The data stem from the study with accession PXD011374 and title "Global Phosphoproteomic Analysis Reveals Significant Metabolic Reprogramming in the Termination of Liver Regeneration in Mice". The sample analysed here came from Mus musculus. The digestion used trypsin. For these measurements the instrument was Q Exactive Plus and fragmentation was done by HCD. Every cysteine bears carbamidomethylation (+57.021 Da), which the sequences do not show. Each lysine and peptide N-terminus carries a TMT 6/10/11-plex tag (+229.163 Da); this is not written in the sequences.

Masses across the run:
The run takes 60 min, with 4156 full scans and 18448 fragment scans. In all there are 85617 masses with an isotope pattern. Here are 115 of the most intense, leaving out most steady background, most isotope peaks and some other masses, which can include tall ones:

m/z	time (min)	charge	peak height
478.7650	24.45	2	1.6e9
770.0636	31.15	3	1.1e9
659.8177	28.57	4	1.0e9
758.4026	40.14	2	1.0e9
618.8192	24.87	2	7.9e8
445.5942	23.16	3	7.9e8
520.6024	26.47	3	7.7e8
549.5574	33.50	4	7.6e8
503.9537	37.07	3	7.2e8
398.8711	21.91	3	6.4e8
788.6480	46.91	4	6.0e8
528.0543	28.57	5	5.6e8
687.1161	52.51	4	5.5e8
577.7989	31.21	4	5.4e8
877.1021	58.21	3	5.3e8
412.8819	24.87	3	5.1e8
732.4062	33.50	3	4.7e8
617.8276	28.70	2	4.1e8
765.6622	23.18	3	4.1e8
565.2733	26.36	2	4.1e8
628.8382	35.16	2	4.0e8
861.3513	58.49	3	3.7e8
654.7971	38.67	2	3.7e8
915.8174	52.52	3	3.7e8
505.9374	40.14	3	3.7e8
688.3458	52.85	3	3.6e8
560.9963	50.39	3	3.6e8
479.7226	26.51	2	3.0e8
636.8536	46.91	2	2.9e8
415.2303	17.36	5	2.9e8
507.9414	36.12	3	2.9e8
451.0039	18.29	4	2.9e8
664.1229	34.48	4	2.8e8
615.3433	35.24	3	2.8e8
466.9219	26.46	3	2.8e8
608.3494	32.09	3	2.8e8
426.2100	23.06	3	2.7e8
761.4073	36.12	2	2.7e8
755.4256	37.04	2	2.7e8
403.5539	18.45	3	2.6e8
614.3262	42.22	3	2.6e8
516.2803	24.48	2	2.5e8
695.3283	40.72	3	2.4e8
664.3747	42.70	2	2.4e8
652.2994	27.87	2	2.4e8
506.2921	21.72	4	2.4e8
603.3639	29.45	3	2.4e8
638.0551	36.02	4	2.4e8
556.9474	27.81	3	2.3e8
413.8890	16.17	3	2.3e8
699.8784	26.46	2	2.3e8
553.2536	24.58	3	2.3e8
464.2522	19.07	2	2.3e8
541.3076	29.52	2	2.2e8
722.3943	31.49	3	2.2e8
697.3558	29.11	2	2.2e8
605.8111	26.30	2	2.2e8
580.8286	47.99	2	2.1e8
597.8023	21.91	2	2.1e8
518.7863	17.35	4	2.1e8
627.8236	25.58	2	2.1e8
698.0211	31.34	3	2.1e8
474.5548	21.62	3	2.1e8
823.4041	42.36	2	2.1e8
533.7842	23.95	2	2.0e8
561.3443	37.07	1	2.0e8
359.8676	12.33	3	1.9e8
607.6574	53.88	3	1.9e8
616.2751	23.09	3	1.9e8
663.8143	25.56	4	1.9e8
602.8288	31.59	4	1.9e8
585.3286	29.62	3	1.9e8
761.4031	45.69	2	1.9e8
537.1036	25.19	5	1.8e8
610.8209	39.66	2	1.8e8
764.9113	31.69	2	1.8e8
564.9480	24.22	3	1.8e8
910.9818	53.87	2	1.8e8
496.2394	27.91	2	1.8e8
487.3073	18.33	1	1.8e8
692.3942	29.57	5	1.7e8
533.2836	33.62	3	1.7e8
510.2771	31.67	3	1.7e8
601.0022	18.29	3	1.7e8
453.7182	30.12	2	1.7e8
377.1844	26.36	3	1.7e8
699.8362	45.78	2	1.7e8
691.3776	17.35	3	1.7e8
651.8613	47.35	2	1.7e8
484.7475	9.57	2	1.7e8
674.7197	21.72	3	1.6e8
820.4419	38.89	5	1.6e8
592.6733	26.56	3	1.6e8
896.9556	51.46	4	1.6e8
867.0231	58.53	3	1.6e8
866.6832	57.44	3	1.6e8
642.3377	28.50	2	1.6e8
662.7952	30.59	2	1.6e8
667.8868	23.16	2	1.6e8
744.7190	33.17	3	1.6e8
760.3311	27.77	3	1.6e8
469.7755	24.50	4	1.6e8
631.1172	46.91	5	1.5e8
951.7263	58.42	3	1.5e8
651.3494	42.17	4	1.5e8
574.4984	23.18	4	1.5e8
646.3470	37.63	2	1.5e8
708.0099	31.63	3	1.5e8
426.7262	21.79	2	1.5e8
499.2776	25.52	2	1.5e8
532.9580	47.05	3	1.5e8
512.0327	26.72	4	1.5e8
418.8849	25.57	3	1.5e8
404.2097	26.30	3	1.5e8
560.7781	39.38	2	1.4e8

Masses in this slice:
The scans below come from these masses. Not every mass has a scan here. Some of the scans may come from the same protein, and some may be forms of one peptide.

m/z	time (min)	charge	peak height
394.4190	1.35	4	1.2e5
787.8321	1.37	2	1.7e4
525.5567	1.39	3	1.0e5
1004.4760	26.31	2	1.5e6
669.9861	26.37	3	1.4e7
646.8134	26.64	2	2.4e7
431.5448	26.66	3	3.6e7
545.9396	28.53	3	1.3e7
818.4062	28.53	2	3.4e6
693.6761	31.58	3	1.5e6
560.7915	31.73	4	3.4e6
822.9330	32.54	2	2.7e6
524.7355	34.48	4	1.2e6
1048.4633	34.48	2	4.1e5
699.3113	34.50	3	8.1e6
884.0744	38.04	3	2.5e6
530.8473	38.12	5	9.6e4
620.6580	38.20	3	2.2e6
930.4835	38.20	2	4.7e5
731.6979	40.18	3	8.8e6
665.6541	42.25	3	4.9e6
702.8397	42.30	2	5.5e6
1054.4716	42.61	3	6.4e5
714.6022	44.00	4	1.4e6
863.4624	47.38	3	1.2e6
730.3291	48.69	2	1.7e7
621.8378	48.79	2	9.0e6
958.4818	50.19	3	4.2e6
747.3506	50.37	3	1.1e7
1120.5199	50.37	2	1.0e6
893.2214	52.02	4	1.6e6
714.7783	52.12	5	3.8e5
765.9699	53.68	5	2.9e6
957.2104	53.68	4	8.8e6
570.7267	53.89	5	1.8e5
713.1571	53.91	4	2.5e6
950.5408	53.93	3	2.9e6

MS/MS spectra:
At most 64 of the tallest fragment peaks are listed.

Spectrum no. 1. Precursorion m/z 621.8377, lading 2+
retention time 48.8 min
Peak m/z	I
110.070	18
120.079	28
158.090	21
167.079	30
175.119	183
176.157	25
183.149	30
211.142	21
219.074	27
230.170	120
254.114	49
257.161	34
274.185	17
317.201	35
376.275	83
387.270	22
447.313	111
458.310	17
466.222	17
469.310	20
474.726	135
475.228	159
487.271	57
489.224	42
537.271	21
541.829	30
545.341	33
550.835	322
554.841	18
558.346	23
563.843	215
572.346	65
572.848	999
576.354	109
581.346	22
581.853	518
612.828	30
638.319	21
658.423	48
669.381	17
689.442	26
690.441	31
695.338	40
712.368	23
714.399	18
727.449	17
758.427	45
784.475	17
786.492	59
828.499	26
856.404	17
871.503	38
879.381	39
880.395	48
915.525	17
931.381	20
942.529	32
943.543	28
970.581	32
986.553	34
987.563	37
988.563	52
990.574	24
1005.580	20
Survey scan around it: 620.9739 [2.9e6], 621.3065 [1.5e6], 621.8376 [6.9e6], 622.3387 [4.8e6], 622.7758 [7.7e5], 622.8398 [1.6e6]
Ranked matches:
1. STS[Phospho]LSALVR - probable
2. ST[Phospho]SLSALVR - outside chance
From: DENN domain-containing protein 4C (Dennd4c, A6H8H2)
Assignments (top candidate):
ion	m/z
y1+	175.119
y2+	274.185
y3+	387.270
y4+	458.310
y5+	545.341
y6+	658.423
b1+	317.201
b6+	856.404
y1-NH3+	158.090
y2-NH3+	257.161
y7-H3PO4+	727.449
y8-H3PO4+	828.499
b3-H3PO4+	487.271
b6-H3PO4+	758.427
b7-H3PO4+	871.503
b8-H3PO4+	970.581
precursor-H3PO4++	572.848
precursor-H2O++	612.828
cleaved tag	230.170

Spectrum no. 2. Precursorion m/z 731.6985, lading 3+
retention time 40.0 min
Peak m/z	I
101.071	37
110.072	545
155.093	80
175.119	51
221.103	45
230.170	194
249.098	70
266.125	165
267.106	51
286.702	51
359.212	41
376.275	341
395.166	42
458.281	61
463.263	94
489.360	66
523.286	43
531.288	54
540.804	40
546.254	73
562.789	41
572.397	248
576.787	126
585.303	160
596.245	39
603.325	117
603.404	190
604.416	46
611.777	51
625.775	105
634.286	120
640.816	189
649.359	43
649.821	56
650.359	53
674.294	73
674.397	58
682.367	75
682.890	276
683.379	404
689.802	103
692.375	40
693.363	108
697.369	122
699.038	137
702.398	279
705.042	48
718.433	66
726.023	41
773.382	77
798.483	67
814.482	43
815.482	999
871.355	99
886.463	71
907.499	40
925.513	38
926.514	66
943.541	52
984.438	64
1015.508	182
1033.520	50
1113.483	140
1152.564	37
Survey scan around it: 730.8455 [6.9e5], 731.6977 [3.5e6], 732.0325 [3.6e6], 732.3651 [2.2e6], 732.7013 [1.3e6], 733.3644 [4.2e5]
Ranked matches:
1. S[Phospho]CSQVLEHQPDNIK - uncertain
2. SCS[Phospho]QVLEHQPDNIK - uncertain
From: Peptidyl-prolyl cis-trans isomerase FKBP8 (Fkbp8, O35465)
Assignments (top candidate):
ion	m/z
y1+	376.275
y2+	489.360
y3+	603.404
y4+	718.433
y5+	815.482
y6+	943.541
y7++	540.804
b5+	871.355
b6+	984.438
b7+	1113.483
b8++	625.775
b9++	689.802
y6-NH3+	926.514
y10-H2O++	702.398
b3-H3PO4+	546.254
b5-H3PO4+	773.382
b6-H3PO4+	886.463
b7-H3PO4+	1015.508
b8-H3PO4+	1152.564
b8-H3PO4++	576.787
b9-H3PO4++	640.816
precursor-H3PO4+++	699.038
precursor-NH3+++	726.023
internal EH-H2O	249.098
internal HQ	266.125
internal EH	267.106
internal EHQ	395.166
Imm-Q	101.071
Imm-H	110.072
cleaved tag	230.170

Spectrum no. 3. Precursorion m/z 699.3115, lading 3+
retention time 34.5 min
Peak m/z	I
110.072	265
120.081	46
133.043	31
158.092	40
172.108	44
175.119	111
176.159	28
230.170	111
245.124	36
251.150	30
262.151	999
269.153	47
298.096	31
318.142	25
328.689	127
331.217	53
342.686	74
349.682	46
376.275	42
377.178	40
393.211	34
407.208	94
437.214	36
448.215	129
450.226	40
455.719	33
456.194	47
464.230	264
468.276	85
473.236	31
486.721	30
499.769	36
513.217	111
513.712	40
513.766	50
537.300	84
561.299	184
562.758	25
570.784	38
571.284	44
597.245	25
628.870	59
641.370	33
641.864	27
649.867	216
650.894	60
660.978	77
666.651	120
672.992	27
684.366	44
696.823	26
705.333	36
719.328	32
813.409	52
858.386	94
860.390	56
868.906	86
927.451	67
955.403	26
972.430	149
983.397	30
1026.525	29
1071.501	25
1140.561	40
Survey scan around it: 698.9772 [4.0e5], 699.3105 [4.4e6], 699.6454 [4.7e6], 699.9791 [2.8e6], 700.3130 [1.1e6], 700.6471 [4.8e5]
Ranked matches:
1. THS[Phospho]FENVNCHLADSR - secure
From: DENN domain-containing protein 4C (Dennd4c, A6H8H2)
Assignments:
ion	m/z
y1+	175.119
y2+	262.151
y3+	377.178
y4+	448.215
y5+	561.299
y6++	349.682
y7+	858.386
y8+	972.430
y8++	486.721
y9+	1071.501
b1+	331.217
b2+	468.276
b3++	318.142
b5++	456.194
b6++	513.217
b7++	562.758
y1-NH3+	158.092
y2-NH3+	245.124
y8-NH3+	955.403
b3-H3PO4+	537.300
b3-H3PO4++	269.153
b4-H3PO4+	684.366
b4-H3PO4++	342.686
b5-H3PO4+	813.409
b5-H3PO4++	407.208
b6-H3PO4+	927.451
b6-H3PO4++	464.230
b7-H3PO4+	1026.525
b7-H3PO4++	513.766
b8-H3PO4+	1140.561
b8-H3PO4++	570.784
b10-H3PO4++	719.328
b13-H3PO4++	868.906
precursor-H3PO4+++	666.651
internal HL	251.150
internal CH	298.096
internal HLAD	437.214
Imm-H	110.072
Imm-F	120.081
Imm-C(cam)	133.043
cleaved tag	230.170
b8-H3PO4++ M+1	571.284

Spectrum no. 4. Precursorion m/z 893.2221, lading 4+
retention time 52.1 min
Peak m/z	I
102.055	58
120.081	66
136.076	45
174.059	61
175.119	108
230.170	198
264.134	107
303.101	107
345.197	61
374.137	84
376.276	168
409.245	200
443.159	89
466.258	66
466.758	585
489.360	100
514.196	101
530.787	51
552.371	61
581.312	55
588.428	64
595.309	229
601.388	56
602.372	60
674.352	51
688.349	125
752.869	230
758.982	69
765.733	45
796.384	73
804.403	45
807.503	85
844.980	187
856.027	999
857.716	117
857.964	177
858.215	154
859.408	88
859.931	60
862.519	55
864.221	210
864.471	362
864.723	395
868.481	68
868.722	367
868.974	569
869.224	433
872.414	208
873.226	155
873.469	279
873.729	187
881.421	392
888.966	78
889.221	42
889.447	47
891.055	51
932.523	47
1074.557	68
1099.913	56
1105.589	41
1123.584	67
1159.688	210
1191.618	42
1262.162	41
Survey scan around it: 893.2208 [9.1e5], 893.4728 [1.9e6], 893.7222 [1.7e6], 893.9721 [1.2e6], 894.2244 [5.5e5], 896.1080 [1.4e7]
Ranked matches:
1. DKDDQEWESTS[Phospho]PPKPTVFISGVIAR - probable
2. DKDDQEWEST[Phospho]SPPKPTVFISGVIAR - outside chance
From: Death-associated protein 1 (Dap, Q91XC8)
Assignments (top candidate):
ion	m/z
y1+	175.119
y8+	862.519
y11+	1159.688
y12++	758.982
y13++	807.503
y14++	856.027
b1+	345.197
b3++	409.245
b4++	466.758
b5++	530.787
b6++	595.309
b7++	688.349
b8++	752.869
b9++	796.384
b14+++	804.403
b11-H3PO4++	881.421
precursor-H3PO4++++	868.722
precursor-NH3++++	888.966
internal PPK	552.371
Imm-E	102.055
Imm-F	120.081
cleaved tag	230.170
precursor-H3PO4++++ M+1	868.974
precursor-H3PO4++++ M+2	869.224
precursor-NH3++++ M+1	889.221

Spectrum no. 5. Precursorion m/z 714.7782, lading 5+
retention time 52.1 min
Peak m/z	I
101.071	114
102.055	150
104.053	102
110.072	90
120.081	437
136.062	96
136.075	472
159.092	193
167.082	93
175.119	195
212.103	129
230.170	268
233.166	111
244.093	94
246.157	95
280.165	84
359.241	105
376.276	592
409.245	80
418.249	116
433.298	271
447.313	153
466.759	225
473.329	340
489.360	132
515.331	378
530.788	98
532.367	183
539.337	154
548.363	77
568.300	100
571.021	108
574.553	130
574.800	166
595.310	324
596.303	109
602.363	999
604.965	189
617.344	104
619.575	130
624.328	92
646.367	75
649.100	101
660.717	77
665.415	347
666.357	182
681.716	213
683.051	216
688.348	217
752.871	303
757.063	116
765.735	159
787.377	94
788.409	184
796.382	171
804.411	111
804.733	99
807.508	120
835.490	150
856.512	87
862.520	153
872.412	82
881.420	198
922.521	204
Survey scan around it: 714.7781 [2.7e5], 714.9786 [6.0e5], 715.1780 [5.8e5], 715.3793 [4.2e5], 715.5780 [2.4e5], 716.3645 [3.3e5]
Same neutral mass as scan 4, in a different charge state and at about the same time. Shared peaks include that scan's b5++, b6++, b7++, b8++, b9++, y1+, y8+ and y13++.
Ranked matches:
1. DKDDQEWESTS[Phospho]PPKPTVFISGVIAR - favoured
2. DKDDQEWES[Phospho]TSPPKPTVFISGVIAR - outside chance
3. DKDDQEWEST[Phospho]SPPKPTVFISGVIAR - outside chance
From: Death-associated protein 1 (Dap, Q91XC8)
Assignments (top candidate):
ion	m/z
y1+	175.119
y2+	246.157
y3+	359.241
y5+	515.331
y6+	602.363
y8+	862.520
y13++	807.508
y14+++	571.021
b3++	409.245
b4++	466.759
b5++	530.788
b6++	595.310
b7++	688.348
b8++	752.871
b9++	796.382
b9-H2O++	787.377
b11-H3PO4++	881.420
Imm-Q	101.071
Imm-E	102.055
Imm-F	120.081
Imm-W	159.092
cleaved tag	230.170

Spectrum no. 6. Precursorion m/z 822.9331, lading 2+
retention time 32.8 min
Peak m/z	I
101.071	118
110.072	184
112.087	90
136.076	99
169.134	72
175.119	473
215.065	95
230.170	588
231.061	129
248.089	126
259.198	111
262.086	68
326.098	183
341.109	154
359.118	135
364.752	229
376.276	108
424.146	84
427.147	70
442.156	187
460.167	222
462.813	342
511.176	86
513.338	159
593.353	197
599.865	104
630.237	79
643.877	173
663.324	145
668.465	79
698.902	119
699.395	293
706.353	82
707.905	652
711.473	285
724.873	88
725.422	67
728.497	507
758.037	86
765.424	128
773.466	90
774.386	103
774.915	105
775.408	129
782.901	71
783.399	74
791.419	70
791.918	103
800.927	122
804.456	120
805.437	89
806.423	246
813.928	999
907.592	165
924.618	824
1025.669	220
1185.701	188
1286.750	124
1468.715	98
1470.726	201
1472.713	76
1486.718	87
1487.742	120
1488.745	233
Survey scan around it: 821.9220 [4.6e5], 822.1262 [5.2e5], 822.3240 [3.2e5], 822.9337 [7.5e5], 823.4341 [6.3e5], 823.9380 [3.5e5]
Ranked matches: not identified

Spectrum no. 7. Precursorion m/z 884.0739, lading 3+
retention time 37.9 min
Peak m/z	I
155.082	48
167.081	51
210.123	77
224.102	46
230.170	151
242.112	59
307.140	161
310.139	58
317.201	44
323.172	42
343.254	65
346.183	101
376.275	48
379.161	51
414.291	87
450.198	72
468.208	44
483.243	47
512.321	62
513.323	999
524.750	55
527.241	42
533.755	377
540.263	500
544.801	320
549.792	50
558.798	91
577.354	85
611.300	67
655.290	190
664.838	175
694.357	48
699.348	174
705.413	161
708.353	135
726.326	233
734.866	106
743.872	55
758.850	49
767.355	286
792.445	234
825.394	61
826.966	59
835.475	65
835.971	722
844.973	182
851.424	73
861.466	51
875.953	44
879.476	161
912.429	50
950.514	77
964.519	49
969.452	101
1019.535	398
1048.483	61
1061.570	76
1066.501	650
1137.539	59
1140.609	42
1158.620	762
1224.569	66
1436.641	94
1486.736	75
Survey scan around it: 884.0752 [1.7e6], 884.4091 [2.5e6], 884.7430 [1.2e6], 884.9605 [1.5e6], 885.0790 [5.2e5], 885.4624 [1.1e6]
Ranked matches:
1. IAYQSSASPPDS[Phospho]APGSVAN[Deamidated]GHGGGR - probable
From: Ubiquitin-associated protein 2 (Ubap2, Q91VX2)
Assignments:
ion	m/z
y4+	346.183
y5+	483.243
y6+	540.263
y7+	655.290
y8+	726.326
y9+	825.394
y10+	912.429
y11+	969.452
y12+	1066.501
y12++	533.755
y13+	1137.539
b1+	343.254
b2+	414.291
b3+	577.354
b4+	705.413
b5+	792.445
b6+	879.476
b7+	950.514
y12-H2O+	1048.483
y12-H2O++	524.750
b6-H2O+	861.466
b8-H2O+	1019.535
b13-H3PO4+	1486.736
internal PG	155.082
internal PGS-H2O	224.102
internal PGS	242.112
internal PPD	310.139
internal YQS	379.161
internal AYQS	450.198
internal PGSVAN[Deamidated]	527.241
cleaved tag	230.170

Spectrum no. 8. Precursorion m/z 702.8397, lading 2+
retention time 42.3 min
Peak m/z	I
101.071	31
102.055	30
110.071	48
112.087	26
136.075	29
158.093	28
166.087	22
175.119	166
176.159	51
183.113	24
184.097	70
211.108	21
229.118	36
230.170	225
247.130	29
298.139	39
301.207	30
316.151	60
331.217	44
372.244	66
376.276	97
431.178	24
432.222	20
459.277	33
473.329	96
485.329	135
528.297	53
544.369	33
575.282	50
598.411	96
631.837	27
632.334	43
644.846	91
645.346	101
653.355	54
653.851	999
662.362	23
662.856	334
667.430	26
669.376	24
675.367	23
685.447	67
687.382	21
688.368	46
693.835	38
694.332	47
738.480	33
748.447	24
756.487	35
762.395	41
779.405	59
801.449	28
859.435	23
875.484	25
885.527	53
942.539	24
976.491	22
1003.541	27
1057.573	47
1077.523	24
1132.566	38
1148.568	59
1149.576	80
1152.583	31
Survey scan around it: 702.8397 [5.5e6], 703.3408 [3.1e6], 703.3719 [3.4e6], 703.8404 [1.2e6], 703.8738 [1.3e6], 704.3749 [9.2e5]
Ranked matches:
1. TQS[Phospho]FSLQER - secure
From: Nitric oxide synthase 3 (Nos3, P70313)
Assignments:
ion	m/z
y1+	175.119
y3+	432.222
y5+	632.334
y6+	779.405
b1+	331.217
b2+	459.277
y1-NH3+	158.093
y8-H3PO4+	976.491
b3-H3PO4+	528.297
b4-H3PO4+	675.367
b5-H3PO4+	762.395
b6-H3PO4+	875.484
b7-H3PO4+	1003.541
precursor-H3PO4++	653.851
precursor-H2O++	693.835
precursor-NH3++	694.332
Imm-Q	101.071
Imm-E	102.055
Imm-R-NH3	112.087
cleaved tag	230.170

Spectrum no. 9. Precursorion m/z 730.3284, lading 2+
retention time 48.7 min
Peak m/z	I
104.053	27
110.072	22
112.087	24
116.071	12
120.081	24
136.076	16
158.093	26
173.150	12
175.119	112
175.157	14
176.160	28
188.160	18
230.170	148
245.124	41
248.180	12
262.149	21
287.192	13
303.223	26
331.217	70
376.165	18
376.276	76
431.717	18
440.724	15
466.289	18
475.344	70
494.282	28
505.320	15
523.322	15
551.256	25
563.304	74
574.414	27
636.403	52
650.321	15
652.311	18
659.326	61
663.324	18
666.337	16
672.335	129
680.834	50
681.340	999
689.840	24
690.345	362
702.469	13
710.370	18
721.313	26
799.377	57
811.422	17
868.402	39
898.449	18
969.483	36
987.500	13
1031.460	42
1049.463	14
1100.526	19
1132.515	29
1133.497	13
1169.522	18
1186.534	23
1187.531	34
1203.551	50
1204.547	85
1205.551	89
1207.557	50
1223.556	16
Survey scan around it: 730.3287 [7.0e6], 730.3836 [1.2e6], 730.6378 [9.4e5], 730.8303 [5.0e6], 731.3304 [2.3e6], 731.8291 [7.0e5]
Ranked matches:
1. TYS[Phospho]FTSAMSR - secure
From: Ral GTPase-activating protein subunit alpha-2 (Ralgapa2, A3KGS3)
Assignments:
ion	m/z
y1+	175.119
y2+	262.149
y5+	551.256
y6+	652.311
y7+	799.377
b1+	331.217
b2+	494.282
y1-NH3+	158.093
y2-NH3+	245.124
y3-NH3+	376.165
y8-H3PO4+	868.402
y9-H3PO4+	1031.460
b3-H3PO4+	563.304
b4-H3PO4+	710.370
b5-H3PO4+	811.422
b6-H3PO4+	898.449
b7-H3PO4+	969.483
b7-H2O+	1049.463
b8-H3PO4+	1100.526
a1+	303.223
a2+	466.289
precursor-H3PO4++	681.340
precursor-H2O++	721.313
Imm-M	104.053
Imm-R-NH3	112.087
Imm-F	120.081
Imm-Y	136.076
cleaved tag	230.170

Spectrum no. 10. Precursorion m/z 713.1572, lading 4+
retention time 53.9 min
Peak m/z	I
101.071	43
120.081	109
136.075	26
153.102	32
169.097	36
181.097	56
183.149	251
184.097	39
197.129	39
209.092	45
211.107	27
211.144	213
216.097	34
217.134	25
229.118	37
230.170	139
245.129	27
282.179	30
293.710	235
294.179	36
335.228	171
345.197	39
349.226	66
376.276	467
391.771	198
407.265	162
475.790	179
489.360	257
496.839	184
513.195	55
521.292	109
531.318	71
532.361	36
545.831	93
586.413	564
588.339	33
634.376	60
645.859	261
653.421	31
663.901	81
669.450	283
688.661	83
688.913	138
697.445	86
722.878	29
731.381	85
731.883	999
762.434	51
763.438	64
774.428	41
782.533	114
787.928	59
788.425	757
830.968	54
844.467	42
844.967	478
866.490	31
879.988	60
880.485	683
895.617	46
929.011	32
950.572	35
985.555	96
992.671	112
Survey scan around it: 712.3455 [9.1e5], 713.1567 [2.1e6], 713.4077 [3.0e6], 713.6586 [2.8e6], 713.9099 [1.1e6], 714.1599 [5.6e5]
Ranked matches:
1. DFTKPQDGDIIAPLIT[Phospho]PLK - secure
From: Deoxynucleoside triphosphate triphosphohydrolase SAMHD1 (Samhd1, Q60710)
Assignments:
ion	m/z
y1+	376.276
y2+	489.360
y3+	586.413
y3++	293.710
y7++	545.831
b1+	345.197
b4+	950.572
b4++	475.790
b6++	588.339
b7++	645.859
b9++	731.883
b10++	788.425
b11++	844.967
b12++	880.485
b13++	929.011
b14++	985.555
y4-H3PO4+	669.450
y4-H3PO4++	335.228
y5-H3PO4+	782.533
y5-H3PO4++	391.771
y6-H3PO4+	895.617
y7-H3PO4+	992.671
y7-H3PO4++	496.839
y8-H3PO4++	532.361
b9-H2O++	722.878
precursor-H3PO4++++	688.661
internal AP	169.097
internal PL-CO	183.149
internal PL	211.144
internal DI	229.118
internal IAP	282.179
internal PQDGD	513.195
Imm-Q	101.071
Imm-F	120.081
cleaved tag	230.170
precursor-H3PO4++++ M+1	688.913

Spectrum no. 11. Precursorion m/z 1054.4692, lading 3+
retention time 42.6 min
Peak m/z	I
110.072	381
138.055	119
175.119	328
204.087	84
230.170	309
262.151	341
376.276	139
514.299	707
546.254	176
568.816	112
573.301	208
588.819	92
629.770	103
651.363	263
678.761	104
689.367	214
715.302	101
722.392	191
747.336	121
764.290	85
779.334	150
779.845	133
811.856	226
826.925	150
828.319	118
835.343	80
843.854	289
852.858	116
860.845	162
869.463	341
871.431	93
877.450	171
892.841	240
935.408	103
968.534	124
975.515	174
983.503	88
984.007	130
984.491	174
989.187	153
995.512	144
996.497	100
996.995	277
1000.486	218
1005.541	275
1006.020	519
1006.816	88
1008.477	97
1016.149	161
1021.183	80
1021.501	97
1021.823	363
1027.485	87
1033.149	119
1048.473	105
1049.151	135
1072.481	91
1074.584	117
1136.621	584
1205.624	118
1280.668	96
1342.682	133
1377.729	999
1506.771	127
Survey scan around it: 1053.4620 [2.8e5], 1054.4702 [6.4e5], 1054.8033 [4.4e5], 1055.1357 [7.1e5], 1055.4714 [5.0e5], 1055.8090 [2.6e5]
Ranked matches:
1. S[Phospho]CSM[Oxidation]ELHGEGNQEPGSPAVFAHPLER - favoured
2. SCS[Phospho]M[Oxidation]ELHGEGNQEPGSPAVFAHPLER - outside chance
From: DENN domain-containing protein 4C (Dennd4c, A6H8H2)
Assignments (top candidate):
ion	m/z
y1+	175.119
y4+	514.299
y5+	651.363
y6+	722.392
y7+	869.463
y8+	968.534
y10+	1136.621
y10++	568.816
y12+	1280.668
y13+	1377.729
y13++	689.367
y14+	1506.771
y19++	996.497
b9++	678.761
b11++	764.290
b12++	828.319
b13++	892.841
y11-H2O+	1205.624
b3-H3PO4+	546.254
b6-H3PO4+	935.408
b7-H3PO4+	1072.481
b9-H3PO4++	629.770
b11-H3PO4++	715.302
b12-H3PO4++	779.334
b13-H3PO4++	843.854
precursor-H3PO4+++	1021.823
precursor-H2O+++	1048.473
Imm-H	110.072
cleaved tag	230.170

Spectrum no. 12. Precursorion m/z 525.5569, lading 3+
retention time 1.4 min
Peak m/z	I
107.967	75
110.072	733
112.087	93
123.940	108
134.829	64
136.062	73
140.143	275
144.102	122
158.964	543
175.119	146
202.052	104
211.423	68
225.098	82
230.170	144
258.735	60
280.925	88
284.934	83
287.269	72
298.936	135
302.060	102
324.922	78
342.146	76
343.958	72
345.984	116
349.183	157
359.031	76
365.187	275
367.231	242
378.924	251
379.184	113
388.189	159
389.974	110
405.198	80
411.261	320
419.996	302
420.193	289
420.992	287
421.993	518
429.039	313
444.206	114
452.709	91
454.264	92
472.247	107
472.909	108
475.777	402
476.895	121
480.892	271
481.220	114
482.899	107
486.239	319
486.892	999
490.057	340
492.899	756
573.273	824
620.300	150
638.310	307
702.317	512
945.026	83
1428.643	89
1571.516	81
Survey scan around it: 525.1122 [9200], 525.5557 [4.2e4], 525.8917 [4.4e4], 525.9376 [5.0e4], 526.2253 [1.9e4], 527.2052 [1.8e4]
Ranked matches:
1. HSS[Phospho]N[Deamidated]HESHSSR - probable
From: Phosphatidylserine synthase 1 (Ptdss1, Q99LH2)
Assignments:
ion	m/z
y1+	175.119
y3+	349.183
y4+	486.239
y5+	573.273
y6+	702.317
y7++	420.193
b1+	367.231
b2+	454.264
b4-H3PO4+	638.310
b5-H3PO4++	388.189
b6-H3PO4++	452.709
precursor-H3PO4+++	492.899
Imm-H	110.072
Imm-R-NH3	112.087
cleaved tag	230.170

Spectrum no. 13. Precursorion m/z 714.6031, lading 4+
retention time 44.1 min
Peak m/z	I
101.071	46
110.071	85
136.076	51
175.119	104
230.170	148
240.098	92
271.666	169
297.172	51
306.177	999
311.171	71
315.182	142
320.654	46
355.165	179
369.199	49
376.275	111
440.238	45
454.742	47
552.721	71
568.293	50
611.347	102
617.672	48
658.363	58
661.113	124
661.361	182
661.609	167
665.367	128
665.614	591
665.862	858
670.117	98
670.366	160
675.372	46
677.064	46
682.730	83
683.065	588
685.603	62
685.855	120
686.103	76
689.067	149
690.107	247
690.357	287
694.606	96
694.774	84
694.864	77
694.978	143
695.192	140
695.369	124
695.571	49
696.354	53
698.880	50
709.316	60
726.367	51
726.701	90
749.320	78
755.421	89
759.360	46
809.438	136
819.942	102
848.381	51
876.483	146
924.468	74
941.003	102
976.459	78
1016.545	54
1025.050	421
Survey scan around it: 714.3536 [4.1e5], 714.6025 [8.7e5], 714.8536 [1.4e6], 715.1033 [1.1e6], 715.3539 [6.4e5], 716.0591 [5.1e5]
Ranked matches:
1. RS[Phospho]SS[Phospho]PAELELKDDLQQAHGR - uncertain
2. RSS[Phospho]S[Phospho]PAELELKDDLQQAHGR - uncertain
From: Ral GTPase-activating protein subunit alpha-2 (Ralgapa2, A3KGS3)
Assignments (top candidate):
ion	m/z
y1+	175.119
y3+	369.199
y4+	440.238
y5+	568.293
y6+	696.354
y7+	809.438
y8+	924.468
y10++	698.880
y11++	755.421
y12++	819.942
y13++	876.483
y14++	941.003
y16++	1025.050
b3++	320.654
b7++	552.721
y16-NH3++	1016.545
b3-H3PO4++	271.666
b4-H3PO4++	355.165
precursor-H3PO4++++	690.107
Imm-Q	101.071
Imm-H	110.071
cleaved tag	230.170
precursor-H3PO4++++ M+1	690.357

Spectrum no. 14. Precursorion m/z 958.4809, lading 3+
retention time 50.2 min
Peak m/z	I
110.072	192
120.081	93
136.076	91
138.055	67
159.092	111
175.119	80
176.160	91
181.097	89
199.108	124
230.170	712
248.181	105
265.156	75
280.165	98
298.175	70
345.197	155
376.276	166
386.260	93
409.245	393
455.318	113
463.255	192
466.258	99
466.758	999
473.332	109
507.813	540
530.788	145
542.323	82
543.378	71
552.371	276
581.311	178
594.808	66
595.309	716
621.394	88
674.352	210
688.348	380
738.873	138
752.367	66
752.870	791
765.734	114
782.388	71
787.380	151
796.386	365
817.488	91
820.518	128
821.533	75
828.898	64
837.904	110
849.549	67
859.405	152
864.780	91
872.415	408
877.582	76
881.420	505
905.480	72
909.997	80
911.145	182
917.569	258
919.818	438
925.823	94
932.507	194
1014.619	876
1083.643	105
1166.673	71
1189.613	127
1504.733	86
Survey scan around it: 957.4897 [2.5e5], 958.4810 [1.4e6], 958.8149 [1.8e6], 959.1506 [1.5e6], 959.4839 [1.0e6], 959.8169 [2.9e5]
Relative to scan 4, this peptide measures about 696.44 Da lighter. Recurring here: scan 4's b1+, b3++, b4++, b5++, b6++, b7++, b8++ and b9++. Moved by the same mass, divided by the ion's charge: scan 4's y11+ to 463.255 (y4+ here), y14++ to 507.813 (y7++ here).
Ranked matches:
1. DKDDQEWESTS[Phospho]PPKPTVF - favoured
2. DKDDQEWES[Phospho]TSPPKPTVF - outside chance
3. DKDDQEWEST[Phospho]SPPKPTVF - outside chance
From: Death-associated protein 1 (Dap, Q91XC8)
Assignments (top candidate):
ion	m/z
y2+	265.156
y4+	463.255
y5+	820.518
y6+	917.569
y7+	1014.619
y7++	507.813
b1+	345.197
b3+	817.488
b3++	409.245
b4+	932.507
b4++	466.758
b5++	530.788
b6+	1189.613
b6++	595.309
b7++	688.348
b8+	1504.733
b8++	752.870
b9++	796.386
y8-H3PO4+	1083.643
y8-H3PO4++	542.323
b9-H2O++	787.380
b10-H2O++	837.904
b11-H3PO4++	881.420
precursor-H3PO4+++	925.823
internal PT-H2O	181.097
internal PT	199.108
internal PTV-H2O	280.165
internal PTV	298.175
internal PK	455.318
internal PPK	552.371
Imm-F	120.081
Imm-W	159.092
cleaved tag	230.170

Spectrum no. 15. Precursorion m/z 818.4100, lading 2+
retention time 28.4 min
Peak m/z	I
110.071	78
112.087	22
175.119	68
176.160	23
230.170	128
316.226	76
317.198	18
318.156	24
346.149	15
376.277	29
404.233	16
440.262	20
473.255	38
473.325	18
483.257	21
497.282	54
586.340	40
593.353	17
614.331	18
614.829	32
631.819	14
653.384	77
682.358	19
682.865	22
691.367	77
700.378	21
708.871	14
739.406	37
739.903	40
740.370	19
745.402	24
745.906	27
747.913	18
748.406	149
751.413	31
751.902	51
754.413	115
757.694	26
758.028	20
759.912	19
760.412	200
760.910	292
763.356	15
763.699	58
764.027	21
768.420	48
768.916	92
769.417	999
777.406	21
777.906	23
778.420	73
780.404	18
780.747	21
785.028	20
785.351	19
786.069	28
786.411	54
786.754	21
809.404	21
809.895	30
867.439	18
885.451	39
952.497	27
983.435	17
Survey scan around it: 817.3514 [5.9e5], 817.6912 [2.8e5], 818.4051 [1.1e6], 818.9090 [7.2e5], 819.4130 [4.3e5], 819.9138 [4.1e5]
Ranked matches:
1. SSS[Phospho]LPSDRGPPAR - probable
2. SSSLPS[Phospho]DRGPPAR - outside chance
From: DENN domain-containing protein 4C (Dennd4c, A6H8H2)
Assignments (top candidate):
ion	m/z
y1+	175.119
y4+	440.262
y5+	497.282
y6+	653.384
y7+	768.420
y9+	952.497
b1+	317.198
b2+	404.233
b7+	983.435
b3-H3PO4+	473.255
b4-H3PO4+	586.340
b5-H2O+	763.356
b7-H3PO4+	885.451
b12-H3PO4++	682.358
precursor-H3PO4++	769.417
precursor-H2O++	809.404
precursor-NH3++	809.895
Imm-R-NH3	112.087
cleaved tag	230.170
b12-H3PO4++ M+1	682.865

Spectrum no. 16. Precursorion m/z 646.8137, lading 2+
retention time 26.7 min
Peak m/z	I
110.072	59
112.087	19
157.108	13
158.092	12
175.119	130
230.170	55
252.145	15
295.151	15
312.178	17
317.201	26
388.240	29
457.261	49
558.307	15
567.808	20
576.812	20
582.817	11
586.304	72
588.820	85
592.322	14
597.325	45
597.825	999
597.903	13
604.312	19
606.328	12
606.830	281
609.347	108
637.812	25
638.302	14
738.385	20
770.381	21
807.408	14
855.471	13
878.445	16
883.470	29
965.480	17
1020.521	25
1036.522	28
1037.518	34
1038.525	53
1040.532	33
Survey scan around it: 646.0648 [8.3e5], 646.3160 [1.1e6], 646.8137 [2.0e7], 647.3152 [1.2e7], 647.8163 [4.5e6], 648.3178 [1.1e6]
Ranked matches:
1. SAS[Phospho]EPSLHR - secure
From: Serine/threonine-protein kinase A-Raf (Araf, P04627) (or a close relative)
Assignments:
ion	m/z
y1+	175.119
y2+	312.178
y5+	609.347
y6+	738.385
b1+	317.201
b2+	388.240
y1-H2O+	157.108
y1-NH3+	158.092
y2-NH3+	295.151
y5-NH3+	592.322
y7-H3PO4+	807.408
y8-H3PO4+	878.445
b3-H3PO4+	457.261
b4-H3PO4+	586.304
b6-H3PO4+	770.381
b7-H3PO4+	883.470
b8-H3PO4+	1020.521
precursor-H3PO4++	597.825
precursor-H2O++	637.812
precursor-NH3++	638.302
Imm-H	110.072
Imm-R-NH3	112.087
cleaved tag	230.170

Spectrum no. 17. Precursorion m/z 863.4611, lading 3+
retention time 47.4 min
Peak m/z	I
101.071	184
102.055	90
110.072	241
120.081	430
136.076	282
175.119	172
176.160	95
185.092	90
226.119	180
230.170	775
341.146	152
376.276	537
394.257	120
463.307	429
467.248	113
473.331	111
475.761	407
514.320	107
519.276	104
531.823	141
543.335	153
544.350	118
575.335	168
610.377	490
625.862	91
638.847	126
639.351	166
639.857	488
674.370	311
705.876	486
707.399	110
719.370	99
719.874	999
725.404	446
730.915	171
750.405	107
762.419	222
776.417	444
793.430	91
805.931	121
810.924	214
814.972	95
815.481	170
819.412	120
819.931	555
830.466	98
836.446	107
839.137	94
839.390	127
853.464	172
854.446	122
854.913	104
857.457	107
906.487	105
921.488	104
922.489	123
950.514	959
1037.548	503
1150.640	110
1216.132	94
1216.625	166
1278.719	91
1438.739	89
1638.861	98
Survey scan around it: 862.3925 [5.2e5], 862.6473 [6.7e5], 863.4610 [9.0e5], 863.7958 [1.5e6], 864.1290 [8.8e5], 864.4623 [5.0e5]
Ranked matches:
1. AKEFGASECISPQDFSK - secure
From: Alcohol dehydrogenase class-3 (Adh5, P28474)
Assignments:
ion	m/z
y1+	376.276
y2+	463.307
y3+	610.377
y4+	725.404
y5+	853.464
y6+	950.514
y6++	475.761
y7+	1037.548
y7++	519.276
y8+	1150.640
b3++	394.257
b6++	531.823
b7++	575.335
b8+	1278.719
b8++	639.857
b9+	1438.739
b9++	719.874
b10++	776.417
b11+	1638.861
b11++	819.931
y4-H2O+	707.399
y6-NH3++	467.248
b11-H2O++	810.924
precursor-H2O+++	857.457
internal SP	185.092
internal PQ	226.119
internal PQD	341.146
Imm-Q	101.071
Imm-E	102.055
Imm-F	120.081
cleaved tag	230.170

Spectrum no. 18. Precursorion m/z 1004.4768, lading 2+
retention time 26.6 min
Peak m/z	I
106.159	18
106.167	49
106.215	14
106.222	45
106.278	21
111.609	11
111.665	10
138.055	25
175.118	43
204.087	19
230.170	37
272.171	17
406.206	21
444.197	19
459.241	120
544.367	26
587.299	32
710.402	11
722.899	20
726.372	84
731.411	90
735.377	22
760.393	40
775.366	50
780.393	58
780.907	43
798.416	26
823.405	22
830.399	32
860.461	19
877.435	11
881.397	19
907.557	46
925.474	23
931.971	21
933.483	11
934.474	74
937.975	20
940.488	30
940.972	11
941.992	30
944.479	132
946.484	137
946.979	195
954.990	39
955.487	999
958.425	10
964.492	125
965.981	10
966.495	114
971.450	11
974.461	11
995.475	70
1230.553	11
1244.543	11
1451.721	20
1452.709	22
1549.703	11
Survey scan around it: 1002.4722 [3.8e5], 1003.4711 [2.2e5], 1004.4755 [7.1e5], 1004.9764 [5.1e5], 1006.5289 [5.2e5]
Ranked matches:
1. GGDGAPRGS[Phospho]PSPASVSSGR - probable
From: Serine/threonine-protein kinase A-Raf (Araf, P04627)
Assignments:
ion	m/z
y1+	175.118
y4+	406.206
y8+	760.393
y10+	944.479
y16+	1549.703
y16++	775.366
b3+	459.241
b5+	587.299
y9-NH3+	830.399
y16-H3PO4+	1451.721
y16-H3PO4++	726.372
b9-H3PO4+	966.495
b11-H2O+	1230.553
precursor-H3PO4++	955.487
precursor-H2O++	995.475
cleaved tag	230.170

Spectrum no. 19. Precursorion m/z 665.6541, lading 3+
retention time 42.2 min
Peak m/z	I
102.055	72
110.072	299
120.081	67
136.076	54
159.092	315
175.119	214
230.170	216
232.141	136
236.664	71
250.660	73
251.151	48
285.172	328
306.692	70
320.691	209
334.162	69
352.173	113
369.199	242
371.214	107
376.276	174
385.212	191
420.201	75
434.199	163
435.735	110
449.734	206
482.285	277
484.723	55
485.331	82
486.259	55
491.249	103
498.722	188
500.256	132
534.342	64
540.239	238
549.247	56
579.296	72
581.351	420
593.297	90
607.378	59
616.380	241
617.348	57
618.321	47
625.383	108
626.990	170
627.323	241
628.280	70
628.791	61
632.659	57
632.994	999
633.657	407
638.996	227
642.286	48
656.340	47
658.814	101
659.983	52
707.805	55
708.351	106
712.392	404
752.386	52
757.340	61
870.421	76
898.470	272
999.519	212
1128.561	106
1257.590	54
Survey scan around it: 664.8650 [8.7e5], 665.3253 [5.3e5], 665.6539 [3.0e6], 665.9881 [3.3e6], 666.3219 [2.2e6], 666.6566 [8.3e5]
Ranked matches:
1. RNS[Phospho]AEETWMVIHGR - secure
From: Cytochrome b5 type B (Cyb5b, Q9CQX2)
Assignments:
ion	m/z
y1+	175.119
y2+	232.141
y3+	369.199
y4+	482.285
y5+	581.351
y6+	712.392
y7+	898.470
y8+	999.519
y9+	1128.561
b2++	250.660
b3++	334.162
b5++	434.199
b6++	498.722
b7++	549.247
b8++	642.286
b9++	707.805
b10++	757.340
y3-NH3+	352.173
b3-H3PO4++	285.172
b4-H3PO4++	320.691
b5-H3PO4++	385.212
b7-H2O++	540.239
b8-H3PO4++	593.297
b9-H3PO4++	658.814
b10-H3PO4++	708.351
precursor-H3PO4+++	632.994
precursor-NH3+++	659.983
internal IH	251.151
Imm-E	102.055
Imm-H	110.072
Imm-W	159.092
cleaved tag	230.170

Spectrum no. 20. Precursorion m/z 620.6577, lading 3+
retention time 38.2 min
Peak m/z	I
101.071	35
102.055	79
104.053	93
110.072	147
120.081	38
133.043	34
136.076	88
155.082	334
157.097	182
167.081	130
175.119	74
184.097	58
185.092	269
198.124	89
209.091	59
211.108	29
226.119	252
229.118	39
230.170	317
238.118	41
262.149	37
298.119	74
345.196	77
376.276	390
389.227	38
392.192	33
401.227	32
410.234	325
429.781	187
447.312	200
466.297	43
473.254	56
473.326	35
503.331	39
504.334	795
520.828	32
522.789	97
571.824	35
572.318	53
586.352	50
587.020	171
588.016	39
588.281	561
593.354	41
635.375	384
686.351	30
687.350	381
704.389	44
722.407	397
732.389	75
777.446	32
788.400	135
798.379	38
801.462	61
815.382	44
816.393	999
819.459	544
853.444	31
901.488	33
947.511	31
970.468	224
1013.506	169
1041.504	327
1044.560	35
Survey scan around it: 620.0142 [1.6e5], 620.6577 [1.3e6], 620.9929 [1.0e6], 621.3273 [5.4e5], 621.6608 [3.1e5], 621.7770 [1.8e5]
Ranked matches:
1. DQDVEPGAPSMGAK - secure
From: Bifunctional glutamate/proline--tRNA ligase (Eprs1, Q8CGC7)
Assignments:
ion	m/z
y1+	376.276
y2+	447.312
y3+	504.334
y4+	635.375
y5+	722.407
y6+	819.459
y6++	410.234
y8+	947.511
y9++	522.789
b1+	345.196
b2+	473.254
b3+	588.281
b4+	687.350
b5+	816.393
b7+	970.468
b8+	1041.504
y5-H2O+	704.389
y6-H2O++	401.227
b5-H2O+	798.379
a5+	788.400
a8+	1013.506
internal PG	155.082
internal PS-CO	157.097
internal PS-H2O	167.081
internal PS	185.092
internal VE-H2O	211.108
internal PGA	226.119
internal VE	229.118
Imm-Q	101.071
Imm-E	102.055
Imm-M	104.053
cleaved tag	230.170

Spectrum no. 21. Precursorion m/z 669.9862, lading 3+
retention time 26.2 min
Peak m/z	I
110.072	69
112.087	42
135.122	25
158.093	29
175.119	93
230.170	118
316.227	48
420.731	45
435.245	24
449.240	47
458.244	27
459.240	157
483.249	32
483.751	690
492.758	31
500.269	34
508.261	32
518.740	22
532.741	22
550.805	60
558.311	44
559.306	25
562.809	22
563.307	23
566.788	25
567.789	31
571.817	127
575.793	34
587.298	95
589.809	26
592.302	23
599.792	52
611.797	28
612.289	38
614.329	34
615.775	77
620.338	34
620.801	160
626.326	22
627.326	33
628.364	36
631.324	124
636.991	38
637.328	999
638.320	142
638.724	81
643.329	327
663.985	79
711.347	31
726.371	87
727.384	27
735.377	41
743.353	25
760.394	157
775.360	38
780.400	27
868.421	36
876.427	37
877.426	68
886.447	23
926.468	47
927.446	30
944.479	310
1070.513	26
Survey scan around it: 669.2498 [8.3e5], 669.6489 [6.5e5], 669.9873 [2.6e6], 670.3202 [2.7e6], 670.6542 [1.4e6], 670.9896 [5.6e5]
Same neutral mass as scan 18, at another charge and at about the same time. Recurring here: scan 18's b3+, b5+, y1+, y8+, y10+ and y16++.
Ranked matches:
1. GGDGAPRGS[Phospho]PSPASVSSGR - probable
From: Serine/threonine-protein kinase A-Raf (Araf, P04627)
Assignments:
ion	m/z
y1+	175.119
y6+	592.302
y8+	760.394
y10+	944.479
y16++	775.360
b3+	459.240
b5+	587.298
b7++	420.731
b8++	449.240
b9++	532.741
y1-NH3+	158.093
y10-H2O+	926.468
y10-NH3+	927.446
y12-H3PO4+	1070.513
y16-H3PO4++	726.371
b9-H3PO4++	483.751
b11-H3PO4++	575.793
b11-H2O++	615.775
a5+	559.306
precursor-H3PO4+++	637.328
precursor-H2O+++	663.985
Imm-R-NH3	112.087
cleaved tag	230.170

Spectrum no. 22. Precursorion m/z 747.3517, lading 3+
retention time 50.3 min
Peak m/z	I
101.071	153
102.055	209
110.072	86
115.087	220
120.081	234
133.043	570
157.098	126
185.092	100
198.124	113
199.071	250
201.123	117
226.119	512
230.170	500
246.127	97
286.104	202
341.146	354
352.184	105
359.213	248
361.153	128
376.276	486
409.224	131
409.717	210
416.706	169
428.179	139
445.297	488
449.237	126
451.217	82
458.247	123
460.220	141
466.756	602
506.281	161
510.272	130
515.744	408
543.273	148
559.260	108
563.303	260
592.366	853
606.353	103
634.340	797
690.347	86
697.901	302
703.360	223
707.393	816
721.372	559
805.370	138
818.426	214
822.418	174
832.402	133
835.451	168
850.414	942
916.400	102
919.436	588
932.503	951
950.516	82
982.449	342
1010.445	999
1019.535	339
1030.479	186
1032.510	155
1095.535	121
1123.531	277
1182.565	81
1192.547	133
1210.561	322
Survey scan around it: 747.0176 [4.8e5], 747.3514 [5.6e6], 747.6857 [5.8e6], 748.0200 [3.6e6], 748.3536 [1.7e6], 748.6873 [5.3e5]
Ranked matches:
1. EFGASECISPQDFS[Phospho]K - secure
From: Alcohol dehydrogenase class-3 (Adh5, P28474)
Assignments:
ion	m/z
y1+	376.276
y2+	543.273
y3+	690.347
y4+	805.370
y6+	1030.479
y6++	515.744
y7++	559.260
b1+	359.213
b2+	506.281
b3+	563.303
b4+	634.340
b5+	721.372
b6+	850.414
b7+	1010.445
b8+	1123.531
b9+	1210.561
y2-H3PO4+	445.297
y3-H3PO4+	592.366
y4-H3PO4+	707.393
y5-H3PO4+	835.451
y5-NH3+	916.400
y6-H3PO4+	932.503
y6-H3PO4++	466.756
y7-H3PO4+	1019.535
y7-H3PO4++	510.272
b5-H2O+	703.360
b6-H2O+	832.402
b9-H2O+	1192.547
a6+	822.418
a7+	982.449
a8+	1095.535
a9+	1182.565
internal SP-CO	157.098
internal SP	185.092
internal PQ-CO	198.124
internal IS	201.123
internal PQ	226.119
internal PQD	341.146
internal CIS	361.153
internal SPQD	428.179
Imm-Q	101.071
Imm-E	102.055
Imm-F	120.081
Imm-C(cam)	133.043
cleaved tag	230.170

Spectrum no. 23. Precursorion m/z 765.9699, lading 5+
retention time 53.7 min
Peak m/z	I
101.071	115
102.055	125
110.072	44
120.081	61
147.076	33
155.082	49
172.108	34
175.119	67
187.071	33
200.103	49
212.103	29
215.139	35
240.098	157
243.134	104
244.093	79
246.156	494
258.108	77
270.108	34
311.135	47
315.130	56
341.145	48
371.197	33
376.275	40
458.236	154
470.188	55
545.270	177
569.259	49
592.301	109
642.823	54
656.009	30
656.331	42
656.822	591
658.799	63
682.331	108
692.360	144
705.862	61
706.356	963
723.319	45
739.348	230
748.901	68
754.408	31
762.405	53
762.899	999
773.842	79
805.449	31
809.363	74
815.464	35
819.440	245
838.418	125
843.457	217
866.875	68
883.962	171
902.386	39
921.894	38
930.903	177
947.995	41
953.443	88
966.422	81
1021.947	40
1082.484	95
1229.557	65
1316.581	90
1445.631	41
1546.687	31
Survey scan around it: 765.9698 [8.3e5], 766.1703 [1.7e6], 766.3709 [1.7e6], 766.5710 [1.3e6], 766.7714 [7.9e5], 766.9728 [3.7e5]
Ranked matches:
1. FLSEHPGGEEVLLEQAGADATESFEDVGHSPDAR - secure
From: Cytochrome b5 type B (Cyb5b, Q9CQX2)
Assignments:
ion	m/z
y1+	175.119
y2+	246.156
y4+	458.236
y5+	545.270
y6+	682.331
y7+	739.348
y8+	838.418
y9+	953.443
y10+	1082.484
y11+	1229.557
y12+	1316.581
y12++	658.799
y13+	1445.631
y13++	723.319
y14+	1546.687
y14++	773.842
y15++	809.363
y16++	866.875
y17++	902.386
y18++	930.903
y19++	966.422
b5+	843.457
b9++	592.301
b10++	656.822
b11++	706.356
b12++	762.899
b13++	819.440
b14++	883.962
b15++	947.995
y18-H2O++	921.894
y20-NH3++	1021.947
a5+	815.464
internal PG	155.082
internal QA-CO	172.108
internal GE	187.071
internal QA	200.103
internal PGG	212.103
internal LE-CO	215.139
internal EQ-H2O	240.098
internal LE	243.134
internal GGE	244.093
internal EQ	258.108
internal AGAD	315.130
internal PGGE	341.145
internal PGGEE	470.188
internal PGGEEV	569.259
Imm-Q	101.071
Imm-E	102.055
Imm-H	110.072
Imm-F	120.081

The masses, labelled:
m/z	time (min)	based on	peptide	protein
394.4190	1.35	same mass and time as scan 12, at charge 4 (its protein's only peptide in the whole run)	HSS[Phospho]N[Deamidated]HESHSSR	Ptdss1 (rests on one peptide)
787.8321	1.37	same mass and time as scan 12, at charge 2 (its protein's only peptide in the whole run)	HSS[Phospho]N[Deamidated]HESHSSR	Ptdss1 (rests on one peptide)
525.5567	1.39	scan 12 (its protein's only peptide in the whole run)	HSS[Phospho]N[Deamidated]HESHSSR	Ptdss1 (rests on one peptide)
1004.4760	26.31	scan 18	GGDGAPRGS[Phospho]PSPASVSSGR	Araf
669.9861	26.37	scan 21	GGDGAPRGS[Phospho]PSPASVSSGR	Araf
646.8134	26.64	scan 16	SAS[Phospho]EPSLHR	Araf (or a close relative)
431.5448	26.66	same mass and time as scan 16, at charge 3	SAS[Phospho]EPSLHR	Araf (or a close relative)
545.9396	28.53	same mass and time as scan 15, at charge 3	SSS[Phospho]LPSDRGPPAR (site uncertain)	Dennd4c
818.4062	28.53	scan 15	SSS[Phospho]LPSDRGPPAR (site uncertain)	Dennd4c
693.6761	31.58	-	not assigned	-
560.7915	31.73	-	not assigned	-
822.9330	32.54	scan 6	not assigned	-
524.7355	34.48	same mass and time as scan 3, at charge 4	THS[Phospho]FENVNCHLADSR	Dennd4c
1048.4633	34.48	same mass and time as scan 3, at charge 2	THS[Phospho]FENVNCHLADSR	Dennd4c
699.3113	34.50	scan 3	THS[Phospho]FENVNCHLADSR	Dennd4c
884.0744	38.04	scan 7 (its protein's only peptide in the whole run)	IAYQSSASPPDS[Phospho]APGSVAN[Deamidated]GHGGGR	Ubap2 (rests on one peptide)
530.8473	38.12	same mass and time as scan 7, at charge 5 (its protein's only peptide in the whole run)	IAYQSSASPPDS[Phospho]APGSVAN[Deamidated]GHGGGR	Ubap2 (rests on one peptide)
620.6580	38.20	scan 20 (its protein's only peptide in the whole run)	DQDVEPGAPSMGAK	Eprs1 (rests on one peptide)
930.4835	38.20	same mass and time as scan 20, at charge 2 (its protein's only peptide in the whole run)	DQDVEPGAPSMGAK	Eprs1 (rests on one peptide)
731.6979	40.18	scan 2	S[Phospho]CSQVLEHQPDNIK (site uncertain)	Fkbp8
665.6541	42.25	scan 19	RNS[Phospho]AEETWMVIHGR	Cyb5b
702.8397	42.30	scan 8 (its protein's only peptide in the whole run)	TQS[Phospho]FSLQER	Nos3 (rests on one peptide)
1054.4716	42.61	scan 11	S[Phospho]CSM[Oxidation]ELHGEGNQEPGSPAVFAHPLER (site uncertain)	Dennd4c
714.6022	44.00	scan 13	RS[Phospho]SS[Phospho]PAELELKDDLQQAHGR (site uncertain)	Ralgapa2
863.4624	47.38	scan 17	AKEFGASECISPQDFSK	Adh5
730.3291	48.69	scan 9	TYS[Phospho]FTSAMSR	Ralgapa2
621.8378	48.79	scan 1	STS[Phospho]LSALVR (site uncertain)	Dennd4c
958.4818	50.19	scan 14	DKDDQEWESTS[Phospho]PPKPTVF (site uncertain)	Dap
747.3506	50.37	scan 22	EFGASECISPQDFS[Phospho]K	Adh5
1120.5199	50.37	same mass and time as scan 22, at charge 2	EFGASECISPQDFS[Phospho]K	Adh5
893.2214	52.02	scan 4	DKDDQEWESTS[Phospho]PPKPTVFISGVIAR (site uncertain)	Dap
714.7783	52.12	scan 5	DKDDQEWESTS[Phospho]PPKPTVFISGVIAR (site uncertain)	Dap
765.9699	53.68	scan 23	FLSEHPGGEEVLLEQAGADATESFEDVGHSPDAR	Cyb5b
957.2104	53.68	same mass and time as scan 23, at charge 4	FLSEHPGGEEVLLEQAGADATESFEDVGHSPDAR	Cyb5b
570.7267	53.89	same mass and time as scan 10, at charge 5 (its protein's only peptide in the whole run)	DFTKPQDGDIIAPLIT[Phospho]PLK	Samhd1 (rests on one peptide)
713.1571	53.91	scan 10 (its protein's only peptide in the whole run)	DFTKPQDGDIIAPLIT[Phospho]PLK	Samhd1 (rests on one peptide)
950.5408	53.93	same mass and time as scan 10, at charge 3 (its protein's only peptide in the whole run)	DFTKPQDGDIIAPLIT[Phospho]PLK	Samhd1 (rests on one peptide)

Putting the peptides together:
- Scans 1, 3, 11 and 15: 4 peptides of DENN domain-containing protein 4C (Dennd4c, A6H8H2). These scans cover residues 1094-1108, 1246-1284 and 1319-1327 of its 1906 residues.
- Scans 4, 5 and 14: 2 peptides of Death-associated protein 1 (Dap, Q91XC8). These scans cover residues 41-65 of its 102 residues.
- Scans 9 and 13: 2 peptides of Ral GTPase-activating protein subunit alpha-2 (Ralgapa2, A3KGS3). These scans cover residues 484-493 and 817-836 of its 1872 residues.
- Scans 16, 18 and 21: 2 peptides of Serine/threonine-protein kinase A-Raf (Araf, P04627). These scans cover residues 247-265 and 578-586 of its 604 residues. 1 of the peptides could also come from a close relative.
- Scans 17 and 22: 2 peptides of Alcohol dehydrogenase class-3 (Adh5, P28474). These scans cover residues 232-248 of its 374 residues.
- Scans 19 and 23: 2 peptides of Cytochrome b5 type B (Cyb5b, Q9CQX2). These scans cover residues 31-44 and 51-84 of its 146 residues.